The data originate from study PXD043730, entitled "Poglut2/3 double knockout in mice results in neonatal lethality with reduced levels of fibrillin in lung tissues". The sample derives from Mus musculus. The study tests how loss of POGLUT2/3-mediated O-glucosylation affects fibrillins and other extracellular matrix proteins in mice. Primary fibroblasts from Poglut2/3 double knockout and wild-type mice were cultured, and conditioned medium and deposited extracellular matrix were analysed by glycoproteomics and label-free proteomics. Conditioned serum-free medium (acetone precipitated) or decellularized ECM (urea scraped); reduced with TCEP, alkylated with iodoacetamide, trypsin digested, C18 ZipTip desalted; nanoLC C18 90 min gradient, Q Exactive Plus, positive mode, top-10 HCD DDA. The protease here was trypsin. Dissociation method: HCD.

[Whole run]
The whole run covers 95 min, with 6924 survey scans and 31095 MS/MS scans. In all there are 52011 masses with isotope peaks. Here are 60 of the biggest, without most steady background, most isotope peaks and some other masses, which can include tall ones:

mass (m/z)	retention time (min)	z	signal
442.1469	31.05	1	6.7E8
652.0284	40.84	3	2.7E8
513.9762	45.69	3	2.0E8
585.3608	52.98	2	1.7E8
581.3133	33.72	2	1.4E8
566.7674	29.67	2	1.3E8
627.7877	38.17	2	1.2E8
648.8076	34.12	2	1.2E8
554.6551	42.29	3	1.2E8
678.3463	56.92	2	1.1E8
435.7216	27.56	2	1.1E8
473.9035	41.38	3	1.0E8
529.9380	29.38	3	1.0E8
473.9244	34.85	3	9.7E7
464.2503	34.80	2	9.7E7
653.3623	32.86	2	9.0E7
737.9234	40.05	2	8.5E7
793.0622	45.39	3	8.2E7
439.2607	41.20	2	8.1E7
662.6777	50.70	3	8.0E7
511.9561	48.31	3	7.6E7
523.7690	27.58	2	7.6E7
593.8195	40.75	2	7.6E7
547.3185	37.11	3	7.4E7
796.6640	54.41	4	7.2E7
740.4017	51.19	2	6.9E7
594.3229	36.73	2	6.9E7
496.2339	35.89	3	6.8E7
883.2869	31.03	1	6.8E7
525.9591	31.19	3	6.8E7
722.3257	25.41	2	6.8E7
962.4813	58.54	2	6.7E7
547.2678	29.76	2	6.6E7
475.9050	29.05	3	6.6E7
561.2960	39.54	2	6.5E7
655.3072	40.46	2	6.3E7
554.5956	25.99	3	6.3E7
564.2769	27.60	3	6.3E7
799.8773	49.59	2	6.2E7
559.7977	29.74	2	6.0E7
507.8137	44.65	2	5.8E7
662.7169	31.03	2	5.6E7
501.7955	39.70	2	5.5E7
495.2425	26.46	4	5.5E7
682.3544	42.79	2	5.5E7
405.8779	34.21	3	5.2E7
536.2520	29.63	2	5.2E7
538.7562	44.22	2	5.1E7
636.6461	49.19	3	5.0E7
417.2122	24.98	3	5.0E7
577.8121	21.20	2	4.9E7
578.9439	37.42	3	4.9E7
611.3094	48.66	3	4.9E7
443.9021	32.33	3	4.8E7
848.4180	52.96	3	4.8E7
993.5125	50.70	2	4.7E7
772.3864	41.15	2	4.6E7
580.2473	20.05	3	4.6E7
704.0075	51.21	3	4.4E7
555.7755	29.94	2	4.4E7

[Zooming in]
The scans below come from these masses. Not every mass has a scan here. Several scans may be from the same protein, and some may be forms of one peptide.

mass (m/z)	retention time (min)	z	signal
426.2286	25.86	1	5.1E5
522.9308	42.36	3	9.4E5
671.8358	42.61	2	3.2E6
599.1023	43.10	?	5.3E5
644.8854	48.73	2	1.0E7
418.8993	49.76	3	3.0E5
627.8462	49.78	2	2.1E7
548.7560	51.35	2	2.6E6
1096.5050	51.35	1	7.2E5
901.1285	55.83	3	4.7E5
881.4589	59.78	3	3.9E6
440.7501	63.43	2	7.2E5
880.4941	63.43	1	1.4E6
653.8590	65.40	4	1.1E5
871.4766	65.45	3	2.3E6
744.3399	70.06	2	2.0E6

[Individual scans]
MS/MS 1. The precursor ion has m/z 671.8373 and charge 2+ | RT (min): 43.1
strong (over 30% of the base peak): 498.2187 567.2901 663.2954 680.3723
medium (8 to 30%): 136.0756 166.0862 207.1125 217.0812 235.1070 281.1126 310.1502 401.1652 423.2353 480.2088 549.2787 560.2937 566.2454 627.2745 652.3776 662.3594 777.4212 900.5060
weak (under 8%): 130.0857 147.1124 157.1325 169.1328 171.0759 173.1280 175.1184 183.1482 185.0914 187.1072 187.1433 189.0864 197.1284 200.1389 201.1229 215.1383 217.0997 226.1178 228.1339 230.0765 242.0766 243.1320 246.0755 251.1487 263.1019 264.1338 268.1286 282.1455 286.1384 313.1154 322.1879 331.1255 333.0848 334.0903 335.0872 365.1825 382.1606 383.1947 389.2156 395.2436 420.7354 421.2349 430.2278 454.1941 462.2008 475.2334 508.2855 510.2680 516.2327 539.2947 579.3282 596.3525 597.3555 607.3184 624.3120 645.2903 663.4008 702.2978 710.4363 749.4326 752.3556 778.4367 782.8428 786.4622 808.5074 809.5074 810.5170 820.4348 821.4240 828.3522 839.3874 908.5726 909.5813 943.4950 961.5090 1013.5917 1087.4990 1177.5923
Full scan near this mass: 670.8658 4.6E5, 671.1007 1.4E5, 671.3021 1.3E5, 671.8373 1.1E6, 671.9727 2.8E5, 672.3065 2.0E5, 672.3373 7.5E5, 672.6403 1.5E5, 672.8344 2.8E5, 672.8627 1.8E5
Explained peaks:
166.0862 → y1
171.0759 → int ST-H2O
173.1280 → int IS-CO
185.0914 → int PS
189.0864 → int ST
201.1229 → int IS
217.0812 → int TD
251.1487 → int HI
263.1019 → y2-H2O
264.1338 → int PPS-H2O
268.1286 → int PST-H2O
281.1126 → y2
282.1455 → int PPS
286.1384 → int PST
310.1502 → b3
322.1879 → int AHI
382.1606 → y3
383.1947 → int PPST
389.2156 → b8²⁺
401.1652 → int PSTD
423.2353 → b4
498.2187 → int PPSTD
510.2680 → b5
539.2947 → a6
549.2787 → b6-H2O
566.2454 → y5
567.2901 → b6
645.2903 → y6-H2O
652.3776 → a7
662.3594 → b7-H2O
663.2954 → y6
680.3723 → b7
749.4326 → a8
777.4212 → b8
943.4950 → b10-H2O
961.5090 → b10
1177.5923 → b12
Match: TAHISGLPPSTDF (confident)

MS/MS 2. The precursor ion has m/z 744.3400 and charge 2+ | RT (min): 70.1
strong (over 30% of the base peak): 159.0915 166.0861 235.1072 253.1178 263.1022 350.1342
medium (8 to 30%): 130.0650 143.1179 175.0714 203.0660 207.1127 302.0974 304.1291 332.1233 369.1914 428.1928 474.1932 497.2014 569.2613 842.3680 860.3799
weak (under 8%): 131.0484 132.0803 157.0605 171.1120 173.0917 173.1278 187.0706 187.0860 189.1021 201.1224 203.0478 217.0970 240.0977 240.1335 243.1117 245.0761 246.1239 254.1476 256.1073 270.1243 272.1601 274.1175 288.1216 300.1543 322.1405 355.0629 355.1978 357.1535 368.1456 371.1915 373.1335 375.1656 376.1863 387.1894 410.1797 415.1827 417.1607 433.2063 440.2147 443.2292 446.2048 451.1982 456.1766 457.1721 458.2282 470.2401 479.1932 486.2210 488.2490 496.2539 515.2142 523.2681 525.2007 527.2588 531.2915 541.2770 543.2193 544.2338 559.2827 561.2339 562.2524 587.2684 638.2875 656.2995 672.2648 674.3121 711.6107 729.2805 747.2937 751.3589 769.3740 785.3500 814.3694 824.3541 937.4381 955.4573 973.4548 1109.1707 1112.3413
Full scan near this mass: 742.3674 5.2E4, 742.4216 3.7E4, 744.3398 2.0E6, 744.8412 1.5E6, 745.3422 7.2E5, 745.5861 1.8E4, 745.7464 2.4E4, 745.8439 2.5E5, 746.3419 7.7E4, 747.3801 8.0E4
Explained peaks:
143.1179 → int GI-CO
159.0915 → immonium W
166.0861 → y1
171.1120 → int GI
173.0917 → int TA
173.1278 → a2
175.0714 → int DS-CO
187.0706 → int AD
201.1224 → b2
203.0660 → int DS
235.1072 → y2-H2O
245.0761 → int DE
246.1239 → int SW-CO
253.1178 → y2
256.1073 → int SW-H2O
263.1022 → int FD
274.1175 → int SW
300.1543 → int EGI
302.0974 → int DEG
350.1342 → y3-H2O
357.1535 → int SWT-H2O
368.1456 → y3
369.1914 → b3-H2O
373.1335 → int ADEG
375.1656 → int SWT
376.1863 → int IFD
415.1827 → int DEGI
417.1607 → int TADE
433.2063 → int GIFD
446.2048 → int SWTA
470.2401 → b4-H2O
488.2490 → b4
497.2014 → y4-H2O
515.2142 → y4
531.2915 → a5
541.2770 → b5-H2O
559.2827 → b5
656.2995 → b6-H2O
674.3121 → b6
785.3500 → b7-H2O
814.3694 → y7
842.3680 → b8-H2O
860.3799 → b8
955.4573 → b9-H2O
973.4548 → b9
Match: LSWTADEGIFDSF (confident)

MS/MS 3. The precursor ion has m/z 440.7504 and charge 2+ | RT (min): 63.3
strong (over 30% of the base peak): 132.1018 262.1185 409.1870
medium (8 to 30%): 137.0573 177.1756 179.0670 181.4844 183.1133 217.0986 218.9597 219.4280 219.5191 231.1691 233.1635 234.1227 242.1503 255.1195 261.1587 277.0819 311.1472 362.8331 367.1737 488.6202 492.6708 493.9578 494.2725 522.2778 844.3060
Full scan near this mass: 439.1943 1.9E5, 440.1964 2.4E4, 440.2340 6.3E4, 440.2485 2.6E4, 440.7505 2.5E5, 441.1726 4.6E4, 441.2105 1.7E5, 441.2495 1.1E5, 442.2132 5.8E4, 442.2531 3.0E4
Explained peaks:
132.1018 → y1
231.1691 → y2
233.1635 → int FI-CO
234.1227 → a2
242.1503 → int IQ
261.1587 → int FI
262.1185 → b2
409.1870 → b3
Match: NFFIQVL (probable)

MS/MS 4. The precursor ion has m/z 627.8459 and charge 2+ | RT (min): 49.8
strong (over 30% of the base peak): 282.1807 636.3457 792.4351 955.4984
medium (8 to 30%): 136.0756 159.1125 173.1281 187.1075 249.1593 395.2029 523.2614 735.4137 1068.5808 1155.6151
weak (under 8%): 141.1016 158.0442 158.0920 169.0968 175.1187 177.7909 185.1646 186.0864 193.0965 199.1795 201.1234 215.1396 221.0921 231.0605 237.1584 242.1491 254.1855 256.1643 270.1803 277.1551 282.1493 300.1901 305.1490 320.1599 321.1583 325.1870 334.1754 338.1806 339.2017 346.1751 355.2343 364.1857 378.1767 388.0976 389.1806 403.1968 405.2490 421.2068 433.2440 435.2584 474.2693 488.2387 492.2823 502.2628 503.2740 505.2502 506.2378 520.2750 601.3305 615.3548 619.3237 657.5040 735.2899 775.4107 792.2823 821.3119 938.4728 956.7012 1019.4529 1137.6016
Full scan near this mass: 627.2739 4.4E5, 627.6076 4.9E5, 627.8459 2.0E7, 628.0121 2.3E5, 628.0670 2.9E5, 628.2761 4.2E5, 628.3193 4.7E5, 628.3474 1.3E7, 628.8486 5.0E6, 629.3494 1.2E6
Explained peaks:
136.0756 → immonium Y
158.0920 → y1-NH3
159.1125 → a2
169.0968 → b2-H2O
173.1281 → int SI-CO
175.1187 → y1
186.0864 → int QG
187.1075 → b2
193.0965 → int YG-CO
201.1234 → int SI
221.0921 → int YG
242.1491 → int IQ
249.1593 → int IY-CO
270.1803 → int GVI
277.1551 → int IY
282.1807 → b3-H2O
300.1901 → b3
320.1599 → int YGV
321.1583 → y2-NH3
334.1754 → int IYG
338.1806 → y2
346.1751 → int SIY-H2O
364.1857 → int SIY
378.1767 → y3-NH3
395.2029 → y3
421.2068 → int SIYG
433.2440 → int IYGV
492.2823 → a5
502.2628 → b5-H2O
505.2502 → y4-H2O
506.2378 → y4-NH3
520.2750 → b5
523.2614 → y4
601.3305 → b6-H2O
636.3457 → y5
735.4137 → y6
775.4107 → y7-NH3
792.4351 → y7
938.4728 → y8-NH3
955.4984 → y8
1068.5808 → y9
1137.6016 → y10-H2O
1155.6151 → y10
Match: VSIYGVIQGYR (confident)

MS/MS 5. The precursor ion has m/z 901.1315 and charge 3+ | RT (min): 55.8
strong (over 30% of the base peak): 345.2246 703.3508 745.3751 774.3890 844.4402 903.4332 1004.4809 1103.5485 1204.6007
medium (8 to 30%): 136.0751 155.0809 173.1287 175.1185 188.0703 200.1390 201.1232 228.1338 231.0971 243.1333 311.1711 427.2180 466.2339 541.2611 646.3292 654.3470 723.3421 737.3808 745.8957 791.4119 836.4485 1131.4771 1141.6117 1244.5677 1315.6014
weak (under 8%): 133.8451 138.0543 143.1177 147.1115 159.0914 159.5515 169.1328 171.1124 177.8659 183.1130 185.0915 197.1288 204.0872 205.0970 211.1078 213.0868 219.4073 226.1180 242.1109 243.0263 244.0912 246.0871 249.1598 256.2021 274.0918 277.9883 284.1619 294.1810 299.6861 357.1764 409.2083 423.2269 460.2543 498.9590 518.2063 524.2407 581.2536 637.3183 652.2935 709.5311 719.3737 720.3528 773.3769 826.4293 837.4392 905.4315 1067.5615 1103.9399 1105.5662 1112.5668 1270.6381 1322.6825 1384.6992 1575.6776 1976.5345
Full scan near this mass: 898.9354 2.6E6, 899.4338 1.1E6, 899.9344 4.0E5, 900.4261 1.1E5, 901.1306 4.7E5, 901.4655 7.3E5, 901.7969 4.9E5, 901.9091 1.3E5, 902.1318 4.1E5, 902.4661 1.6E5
Explained peaks:
143.1177 → int GL-CO
159.0914 → immonium W
169.1328 → int VP-CO
171.1124 → int GL
173.1287 → int SL-CO
175.1185 → y1
183.1130 → int SL-H2O
185.0915 → int PS
197.1288 → int VP
200.1390 → int KA
201.1232 → int SL
213.0868 → int TE-H2O
228.1338 → int NL
231.0971 → int TE
243.1333 → int LE
244.0912 → int EN
284.1619 → int VPS
345.2246 → y3
357.1764 → int LEN
427.2180 → int PSLE
460.2543 → y4
541.2611 → int PSLEN
646.3292 → y5
654.3470 → int PSLENL
703.3508 → y6
745.3751 → b7
774.3890 → y7
791.4119 → b15-NH3²⁺
826.4293 → b8-H2O
837.4392 → y15²⁺
844.4402 → b8
903.4332 → y8
1004.4809 → y9
1103.5485 → y10
1112.5668 → b21-H2O²⁺
1141.6117 → b11
1204.6007 → y11
1270.6381 → b12
1384.6992 → b13
Match: VKASTEEVPSLENLTVTEAGWDGLR (confident)

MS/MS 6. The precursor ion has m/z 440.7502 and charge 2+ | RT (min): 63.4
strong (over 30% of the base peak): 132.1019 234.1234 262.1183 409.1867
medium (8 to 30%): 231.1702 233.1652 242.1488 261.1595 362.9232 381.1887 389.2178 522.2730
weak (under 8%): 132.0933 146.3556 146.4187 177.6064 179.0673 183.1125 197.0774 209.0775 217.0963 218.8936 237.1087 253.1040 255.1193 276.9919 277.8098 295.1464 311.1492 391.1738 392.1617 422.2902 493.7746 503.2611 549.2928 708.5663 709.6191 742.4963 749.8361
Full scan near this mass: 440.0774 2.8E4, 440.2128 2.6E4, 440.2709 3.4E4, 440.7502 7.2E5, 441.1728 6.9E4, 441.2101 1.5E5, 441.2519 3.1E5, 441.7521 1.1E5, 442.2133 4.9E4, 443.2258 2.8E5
Same precursor as scan 3 and at about the same time. Recurring here: scan 3's b2, b3, y1 and y2.
Explained peaks:
132.1019 → y1
231.1702 → y2
233.1652 → int FI-CO
234.1234 → a2
242.1488 → int IQ
261.1595 → int FI
262.1183 → b2
295.1464 → int FF
381.1887 → a3
389.2178 → int FIQ
391.1738 → b3-H2O
392.1617 → b3-NH3
409.1867 → b3
522.2730 → b4
Match: NFFIQVL (probable)

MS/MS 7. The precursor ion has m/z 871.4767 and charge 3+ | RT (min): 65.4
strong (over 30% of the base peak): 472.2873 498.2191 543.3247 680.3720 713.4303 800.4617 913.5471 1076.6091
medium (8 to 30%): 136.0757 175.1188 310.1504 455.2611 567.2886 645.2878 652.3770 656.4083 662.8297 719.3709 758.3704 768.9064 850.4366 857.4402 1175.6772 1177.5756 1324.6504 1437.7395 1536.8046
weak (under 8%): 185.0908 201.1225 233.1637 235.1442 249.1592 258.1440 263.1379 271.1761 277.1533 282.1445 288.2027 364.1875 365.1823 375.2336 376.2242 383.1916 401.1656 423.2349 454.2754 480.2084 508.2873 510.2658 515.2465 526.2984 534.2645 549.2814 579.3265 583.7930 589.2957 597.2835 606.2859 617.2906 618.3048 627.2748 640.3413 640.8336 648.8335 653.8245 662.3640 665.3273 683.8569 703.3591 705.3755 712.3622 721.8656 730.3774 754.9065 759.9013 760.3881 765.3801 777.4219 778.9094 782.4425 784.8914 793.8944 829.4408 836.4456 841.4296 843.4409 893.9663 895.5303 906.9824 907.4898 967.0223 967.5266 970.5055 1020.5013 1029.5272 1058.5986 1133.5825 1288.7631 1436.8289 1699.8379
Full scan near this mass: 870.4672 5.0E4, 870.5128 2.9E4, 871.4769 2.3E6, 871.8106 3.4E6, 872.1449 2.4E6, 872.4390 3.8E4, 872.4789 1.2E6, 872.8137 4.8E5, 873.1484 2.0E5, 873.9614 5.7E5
Against scan 1, the neutral mass is about 1269.75 Da heavier. The peaks in common include scan 1's b3, b4, b5, b6, b7, b8 and b12.
Explained peaks:
136.0757 → immonium Y
175.1188 → y1
185.0908 → int PS
201.1225 → int IS
235.1442 → int VY-CO
249.1592 → int YL-CO
258.1440 → int ISG
263.1379 → int VY
271.1761 → y2-NH3
277.1533 → int YL
282.1445 → int PPS
288.2027 → y2
310.1504 → b3
364.1875 → int YLS
375.2336 → y3
376.2242 → int IVY
383.1916 → int PPST
401.1656 → int PSTD
423.2349 → b4
454.2754 → y4-H2O
455.2611 → y4-NH3
472.2873 → y4
498.2191 → int PPSTD
510.2658 → b5
526.2984 → y5-NH3
543.3247 → y5
549.2814 → b6-H2O
567.2886 → b6
589.2957 → b12²⁺
645.2878 → int PPSTDF
652.3770 → a7
653.8245 → b13-H2O²⁺
656.4083 → y6
662.3640 → b7-H2O
662.8297 → b13²⁺
680.3720 → b7
713.4303 → y7
719.3709 → b14²⁺
759.9013 → b15-H2O²⁺
768.9064 → b15²⁺
777.4219 → b8
800.4617 → y8
841.4296 → b16-H2O²⁺
850.4366 → b16²⁺
895.5303 → y9-H2O
906.9824 → b17²⁺
907.4898 → b17²⁺ 13C
913.5471 → y9
967.0223 → y18²⁺
967.5266 → y18²⁺ 13C
1058.5986 → y10-H2O
1076.6091 → y10
1175.6772 → y11
1177.5756 → b12
1288.7631 → y12
1324.6504 → b13
1437.7395 → b14
1536.8046 → b15
Match: TAHISGLPPSTDFIVYLSGIAPSIR (confident)

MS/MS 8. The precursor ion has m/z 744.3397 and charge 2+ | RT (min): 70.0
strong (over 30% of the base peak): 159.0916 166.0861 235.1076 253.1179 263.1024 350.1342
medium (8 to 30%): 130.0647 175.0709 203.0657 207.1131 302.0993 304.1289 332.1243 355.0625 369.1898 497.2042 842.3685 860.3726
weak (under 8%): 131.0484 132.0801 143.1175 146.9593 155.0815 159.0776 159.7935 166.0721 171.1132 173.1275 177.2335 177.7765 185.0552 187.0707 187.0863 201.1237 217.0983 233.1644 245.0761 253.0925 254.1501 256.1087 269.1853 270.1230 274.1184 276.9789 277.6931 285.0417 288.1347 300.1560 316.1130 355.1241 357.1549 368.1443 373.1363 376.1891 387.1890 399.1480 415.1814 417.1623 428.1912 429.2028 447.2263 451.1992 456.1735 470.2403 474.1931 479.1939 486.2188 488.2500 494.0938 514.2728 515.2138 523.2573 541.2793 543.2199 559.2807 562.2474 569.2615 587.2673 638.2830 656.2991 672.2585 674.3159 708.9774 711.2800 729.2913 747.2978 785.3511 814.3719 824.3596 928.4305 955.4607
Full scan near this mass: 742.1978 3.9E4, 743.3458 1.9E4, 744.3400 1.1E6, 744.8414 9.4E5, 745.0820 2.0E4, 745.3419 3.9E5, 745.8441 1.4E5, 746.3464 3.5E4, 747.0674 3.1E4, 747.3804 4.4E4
Same precursor as scan 2 and at about the same time. Shared peaks include scan 2's b5, b6, b8, y1, y2, y3, y4 and y7.
Explained peaks:
143.1175 → int GI-CO
159.0776 → int AD-CO
159.0916 → immonium W
166.0861 → y1
171.1132 → int GI
173.1275 → a2
175.0709 → int DS-CO
185.0552 → int DS-H2O
187.0707 → int AD
201.1237 → b2
203.0657 → int DS
235.1076 → y2-H2O
245.0761 → int DE
253.1179 → y2
256.1087 → int SW-H2O
263.1024 → int FD
270.1230 → int WT-H2O
274.1184 → int SW
288.1347 → int WT
300.1560 → int EGI
302.0993 → int DEG
316.1130 → int ADE
350.1342 → y3-H2O
368.1443 → y3
369.1898 → b3-H2O
373.1363 → int ADEG
376.1891 → int IFD
415.1814 → int DEGI
417.1623 → int TADE
447.2263 → int EGIF
470.2403 → b4-H2O
488.2500 → b4
497.2042 → y4-H2O
515.2138 → y4
541.2793 → b5-H2O
559.2807 → b5
656.2991 → b6-H2O
674.3159 → b6
785.3511 → b7-H2O
814.3719 → y7
842.3685 → b8-H2O
860.3726 → b8
955.4607 → b9-H2O
Match: LSWTADEGIFDSF (confident)

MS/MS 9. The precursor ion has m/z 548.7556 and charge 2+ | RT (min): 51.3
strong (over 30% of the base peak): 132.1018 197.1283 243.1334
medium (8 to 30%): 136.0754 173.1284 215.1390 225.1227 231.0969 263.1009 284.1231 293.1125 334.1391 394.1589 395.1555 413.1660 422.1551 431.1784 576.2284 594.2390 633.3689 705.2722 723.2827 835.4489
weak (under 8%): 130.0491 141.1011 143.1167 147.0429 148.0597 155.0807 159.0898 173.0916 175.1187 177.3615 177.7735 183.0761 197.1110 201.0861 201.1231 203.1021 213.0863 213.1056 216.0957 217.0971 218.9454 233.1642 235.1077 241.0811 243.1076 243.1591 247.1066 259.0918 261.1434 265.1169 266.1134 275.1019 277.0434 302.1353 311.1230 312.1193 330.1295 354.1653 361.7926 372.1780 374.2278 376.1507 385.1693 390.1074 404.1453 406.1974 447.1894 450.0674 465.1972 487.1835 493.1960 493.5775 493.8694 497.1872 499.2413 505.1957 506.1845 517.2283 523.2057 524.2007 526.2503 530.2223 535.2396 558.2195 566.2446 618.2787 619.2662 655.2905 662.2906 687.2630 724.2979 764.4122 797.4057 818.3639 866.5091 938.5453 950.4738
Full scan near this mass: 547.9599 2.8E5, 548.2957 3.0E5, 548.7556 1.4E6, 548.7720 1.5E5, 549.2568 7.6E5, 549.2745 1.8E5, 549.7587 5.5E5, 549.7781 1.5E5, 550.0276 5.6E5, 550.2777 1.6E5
Explained peaks:
132.1018 → y1
136.0754 → immonium Y
173.0916 → a2
183.0761 → b2-H2O
201.0861 → b2
203.1021 → int TE-CO
213.0863 → int TE-H2O
231.0969 → int TE
243.1334 → y2-H2O
261.1434 → y2
265.1169 → int EY-CO
275.1019 → int EY-H2O
284.1231 → b3-H2O
293.1125 → int EY
302.1353 → b3
354.1653 → int EIE-H2O
372.1780 → int EIE
374.2278 → y3
376.1507 → int TEY-H2O
394.1589 → int TEY
404.1453 → int EYE-H2O
406.1974 → int YEI
413.1660 → b4-H2O
422.1551 → int EYE
431.1784 → b4
465.1972 → int ATEY
523.2057 → int TEYE
535.2396 → int EYEI
566.2446 → a5
576.2284 → b5-H2O
594.2390 → b5
705.2722 → b6-H2O
723.2827 → b6
818.3639 → b7-H2O
Match: EATEYEIEL (confident)

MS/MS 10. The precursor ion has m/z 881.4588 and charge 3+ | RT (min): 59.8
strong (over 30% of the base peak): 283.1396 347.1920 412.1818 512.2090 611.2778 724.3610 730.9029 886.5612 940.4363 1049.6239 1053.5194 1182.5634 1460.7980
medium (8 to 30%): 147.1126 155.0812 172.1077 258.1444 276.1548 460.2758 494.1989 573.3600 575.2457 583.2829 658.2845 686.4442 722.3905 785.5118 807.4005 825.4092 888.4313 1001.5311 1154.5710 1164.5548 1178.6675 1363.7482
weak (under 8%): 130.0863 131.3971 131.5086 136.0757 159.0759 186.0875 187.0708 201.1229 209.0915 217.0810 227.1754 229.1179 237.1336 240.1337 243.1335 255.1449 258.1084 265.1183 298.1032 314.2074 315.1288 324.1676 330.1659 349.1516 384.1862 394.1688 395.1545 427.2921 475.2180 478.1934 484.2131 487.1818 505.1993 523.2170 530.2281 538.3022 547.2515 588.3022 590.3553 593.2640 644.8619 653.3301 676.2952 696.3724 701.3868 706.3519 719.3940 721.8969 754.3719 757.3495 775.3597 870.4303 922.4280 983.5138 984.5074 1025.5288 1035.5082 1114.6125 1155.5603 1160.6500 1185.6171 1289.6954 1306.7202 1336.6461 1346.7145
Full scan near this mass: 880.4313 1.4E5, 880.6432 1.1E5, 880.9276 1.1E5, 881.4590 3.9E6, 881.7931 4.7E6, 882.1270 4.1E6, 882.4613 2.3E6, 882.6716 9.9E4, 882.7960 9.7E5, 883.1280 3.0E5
Explained peaks:
130.0863 → y1-NH3
136.0757 → immonium Y
147.1126 → y1
155.0812 → int PG
159.0759 → a2
186.0875 → int GQ
187.0708 → b2
201.1229 → int TV
217.0810 → int TD
227.1754 → int LL
229.1179 → int DL
237.1336 → int HV
243.1335 → int LE
258.1084 → int QE
258.1444 → y2-H2O
265.1183 → int YT
276.1548 → y2
283.1396 → int PGQ
314.2074 → int VLT
315.1288 → int GQE
324.1676 → int SHV
330.1659 → y3-NH3
347.1920 → y3
412.1818 → int EPGQ
427.2921 → int TVLL
460.2758 → y4
478.1934 → int GQEY
484.2131 → a5
494.1989 → b5-H2O
512.2090 → b5
573.3600 → y5
575.2457 → int PGQEY
583.2829 → a6
593.2640 → b6-H2O
611.2778 → b6
644.8619 → y11-H2O²⁺
676.2952 → int PGQEYT
686.4442 → y6
706.3519 → b7-H2O
721.8969 → y13-H2O²⁺
722.3905 → y13-NH3²⁺
724.3610 → b7
730.9029 → y13²⁺
785.5118 → y7
807.4005 → b8-H2O
825.4092 → b8
886.5612 → y8
922.4280 → b9-H2O
940.4363 → b9
1025.5288 → a10
1035.5082 → b19²⁺
1049.6239 → y9
1053.5194 → b10
1154.5710 → a11
1160.6500 → y10-H2O
1164.5548 → b11-H2O
1178.6675 → y10
1182.5634 → b11
1289.6954 → y11-NH3
1306.7202 → y11
1336.6461 → b13
1346.7145 → y12-NH3
1363.7482 → y12
1460.7980 → y13
Match: DATSHVLTDLEPGQEYTVLLIAEK (confident)

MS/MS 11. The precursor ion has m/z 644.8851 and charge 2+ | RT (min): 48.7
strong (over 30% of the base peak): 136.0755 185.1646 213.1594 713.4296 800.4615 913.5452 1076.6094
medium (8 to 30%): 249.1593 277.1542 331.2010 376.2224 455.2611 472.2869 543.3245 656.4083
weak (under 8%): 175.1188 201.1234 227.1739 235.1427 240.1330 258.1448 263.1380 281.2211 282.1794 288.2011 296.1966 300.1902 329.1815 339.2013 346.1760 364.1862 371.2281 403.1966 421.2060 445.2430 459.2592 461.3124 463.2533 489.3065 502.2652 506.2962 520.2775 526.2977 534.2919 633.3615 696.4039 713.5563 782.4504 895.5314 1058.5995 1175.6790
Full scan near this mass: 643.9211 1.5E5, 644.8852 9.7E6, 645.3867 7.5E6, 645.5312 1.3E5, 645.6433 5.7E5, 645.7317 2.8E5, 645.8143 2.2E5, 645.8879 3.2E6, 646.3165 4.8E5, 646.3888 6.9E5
Compared with scan 7, this peptide measures about 1323.65 Da lighter. The peaks in common include that scan's y4, y5, y6, y7, y8, y9, y10 and y11.
Explained peaks:
136.0755 → immonium Y
175.1188 → y1
185.1646 → a2
201.1234 → int LS
213.1594 → b2
235.1427 → int VY-CO
240.1330 → int LSG-H2O
249.1593 → int YL-CO
258.1448 → int LSG
263.1380 → int VY
277.1542 → int YL
282.1794 → int IAP
288.2011 → y2
329.1815 → int SGIA
339.2013 → int GIAP
346.1760 → int YLS-H2O
364.1862 → int YLS
371.2281 → int LSGI
376.2224 → b3
421.2060 → int YLSG
455.2611 → y4-NH3
461.3124 → a4
463.2533 → int VYLS
472.2869 → y4
489.3065 → b4
526.2977 → y5-NH3
543.3245 → y5
633.3615 → b6
656.4083 → y6
696.4039 → y7-NH3
713.4296 → y7
782.4504 → y8-H2O
800.4615 → y8
895.5314 → y9-H2O
913.5452 → y9
1058.5995 → y10-H2O
1076.6094 → y10
1175.6790 → y11
Match: IVYLSGIAPSIR (confident)

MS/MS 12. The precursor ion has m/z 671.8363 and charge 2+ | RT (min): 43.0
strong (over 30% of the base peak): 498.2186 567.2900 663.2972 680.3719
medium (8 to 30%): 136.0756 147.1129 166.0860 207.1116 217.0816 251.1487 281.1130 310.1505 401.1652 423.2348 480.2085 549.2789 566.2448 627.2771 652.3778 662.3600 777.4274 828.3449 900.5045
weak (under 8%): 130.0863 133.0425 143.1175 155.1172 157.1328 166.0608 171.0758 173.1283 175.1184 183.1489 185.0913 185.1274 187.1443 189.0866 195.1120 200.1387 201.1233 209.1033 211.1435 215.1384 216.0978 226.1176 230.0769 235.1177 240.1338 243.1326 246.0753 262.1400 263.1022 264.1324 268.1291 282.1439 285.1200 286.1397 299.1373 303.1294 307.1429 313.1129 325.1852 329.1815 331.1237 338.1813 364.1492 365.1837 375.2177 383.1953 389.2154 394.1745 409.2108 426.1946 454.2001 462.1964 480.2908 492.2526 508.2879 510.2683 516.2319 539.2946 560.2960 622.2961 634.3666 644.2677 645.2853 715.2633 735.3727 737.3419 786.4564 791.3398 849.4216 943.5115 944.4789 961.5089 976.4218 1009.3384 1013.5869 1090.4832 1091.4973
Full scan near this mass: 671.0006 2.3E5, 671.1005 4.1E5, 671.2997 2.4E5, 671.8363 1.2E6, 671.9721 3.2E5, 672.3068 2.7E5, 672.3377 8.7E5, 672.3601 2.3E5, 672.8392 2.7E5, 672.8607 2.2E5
The same precursor as scan 1 and at about the same time. Shared peaks include scan 1's b7, b8, b8²⁺, b10, y1, y2, y5 and y6.
Explained peaks:
166.0860 → y1
171.0758 → int ST-H2O
173.1283 → int IS-CO
183.1489 → int LP-CO
185.0913 → int PS
189.0866 → int ST
195.1120 → int PP
201.1233 → int IS
209.1033 → int AH
211.1435 → int LP
217.0816 → int TD
251.1487 → int HI
263.1022 → y2-H2O
264.1324 → int PPS-H2O
268.1291 → int PST-H2O
281.1130 → y2
282.1439 → int PPS
286.1397 → int PST
310.1505 → b3
338.1813 → int HIS
364.1492 → y3-H2O
383.1953 → int PPST
389.2154 → b8²⁺
401.1652 → int PSTD
423.2348 → b4
492.2526 → b5-H2O
498.2186 → int PPSTD
510.2683 → b5
539.2946 → a6
549.2789 → b6-H2O
566.2448 → y5
567.2900 → b6
645.2853 → y6-H2O
652.3778 → a7
662.3600 → b7-H2O
663.2972 → y6
680.3719 → b7
777.4274 → b8
961.5089 → b10
Match: TAHISGLPPSTDF (confident)

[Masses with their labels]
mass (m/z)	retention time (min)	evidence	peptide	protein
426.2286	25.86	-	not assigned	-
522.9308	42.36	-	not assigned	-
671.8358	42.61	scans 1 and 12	TAHISGLPPSTDF	Tnc
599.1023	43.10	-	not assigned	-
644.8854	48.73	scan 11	IVYLSGIAPSIR	Tnc
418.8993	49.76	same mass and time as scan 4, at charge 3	VSIYGVIQGYR	Tnc
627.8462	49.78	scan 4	VSIYGVIQGYR	Tnc
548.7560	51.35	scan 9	EATEYEIEL	Tnc
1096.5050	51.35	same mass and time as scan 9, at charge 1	EATEYEIEL	Tnc
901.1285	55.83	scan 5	VKASTEEVPSLENLTVTEAGWDGLR	Tnc
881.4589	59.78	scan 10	DATSHVLTDLEPGQEYTVLLIAEK	Tnc
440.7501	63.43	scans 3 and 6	NFFIQVL	Tnc
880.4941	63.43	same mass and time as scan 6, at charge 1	NFFIQVL	Tnc
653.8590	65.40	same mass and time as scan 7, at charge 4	TAHISGLPPSTDFIVYLSGIAPSIR	Tnc
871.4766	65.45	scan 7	TAHISGLPPSTDFIVYLSGIAPSIR	Tnc
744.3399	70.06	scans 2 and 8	LSWTADEGIFDSF	Tnc

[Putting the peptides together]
- Scans 1, 2, 3, 4, 5, 6, 7, 8, 9, 10, 11 and 12: 9 peptides of Tenascin (Tnc, Q80YX1). These scans cover residues 1034-1057, 1067-1091, 1194-1200, 1324-1334, 1401-1425, 1547-1559 and 1591-1599 of its 2110 residues.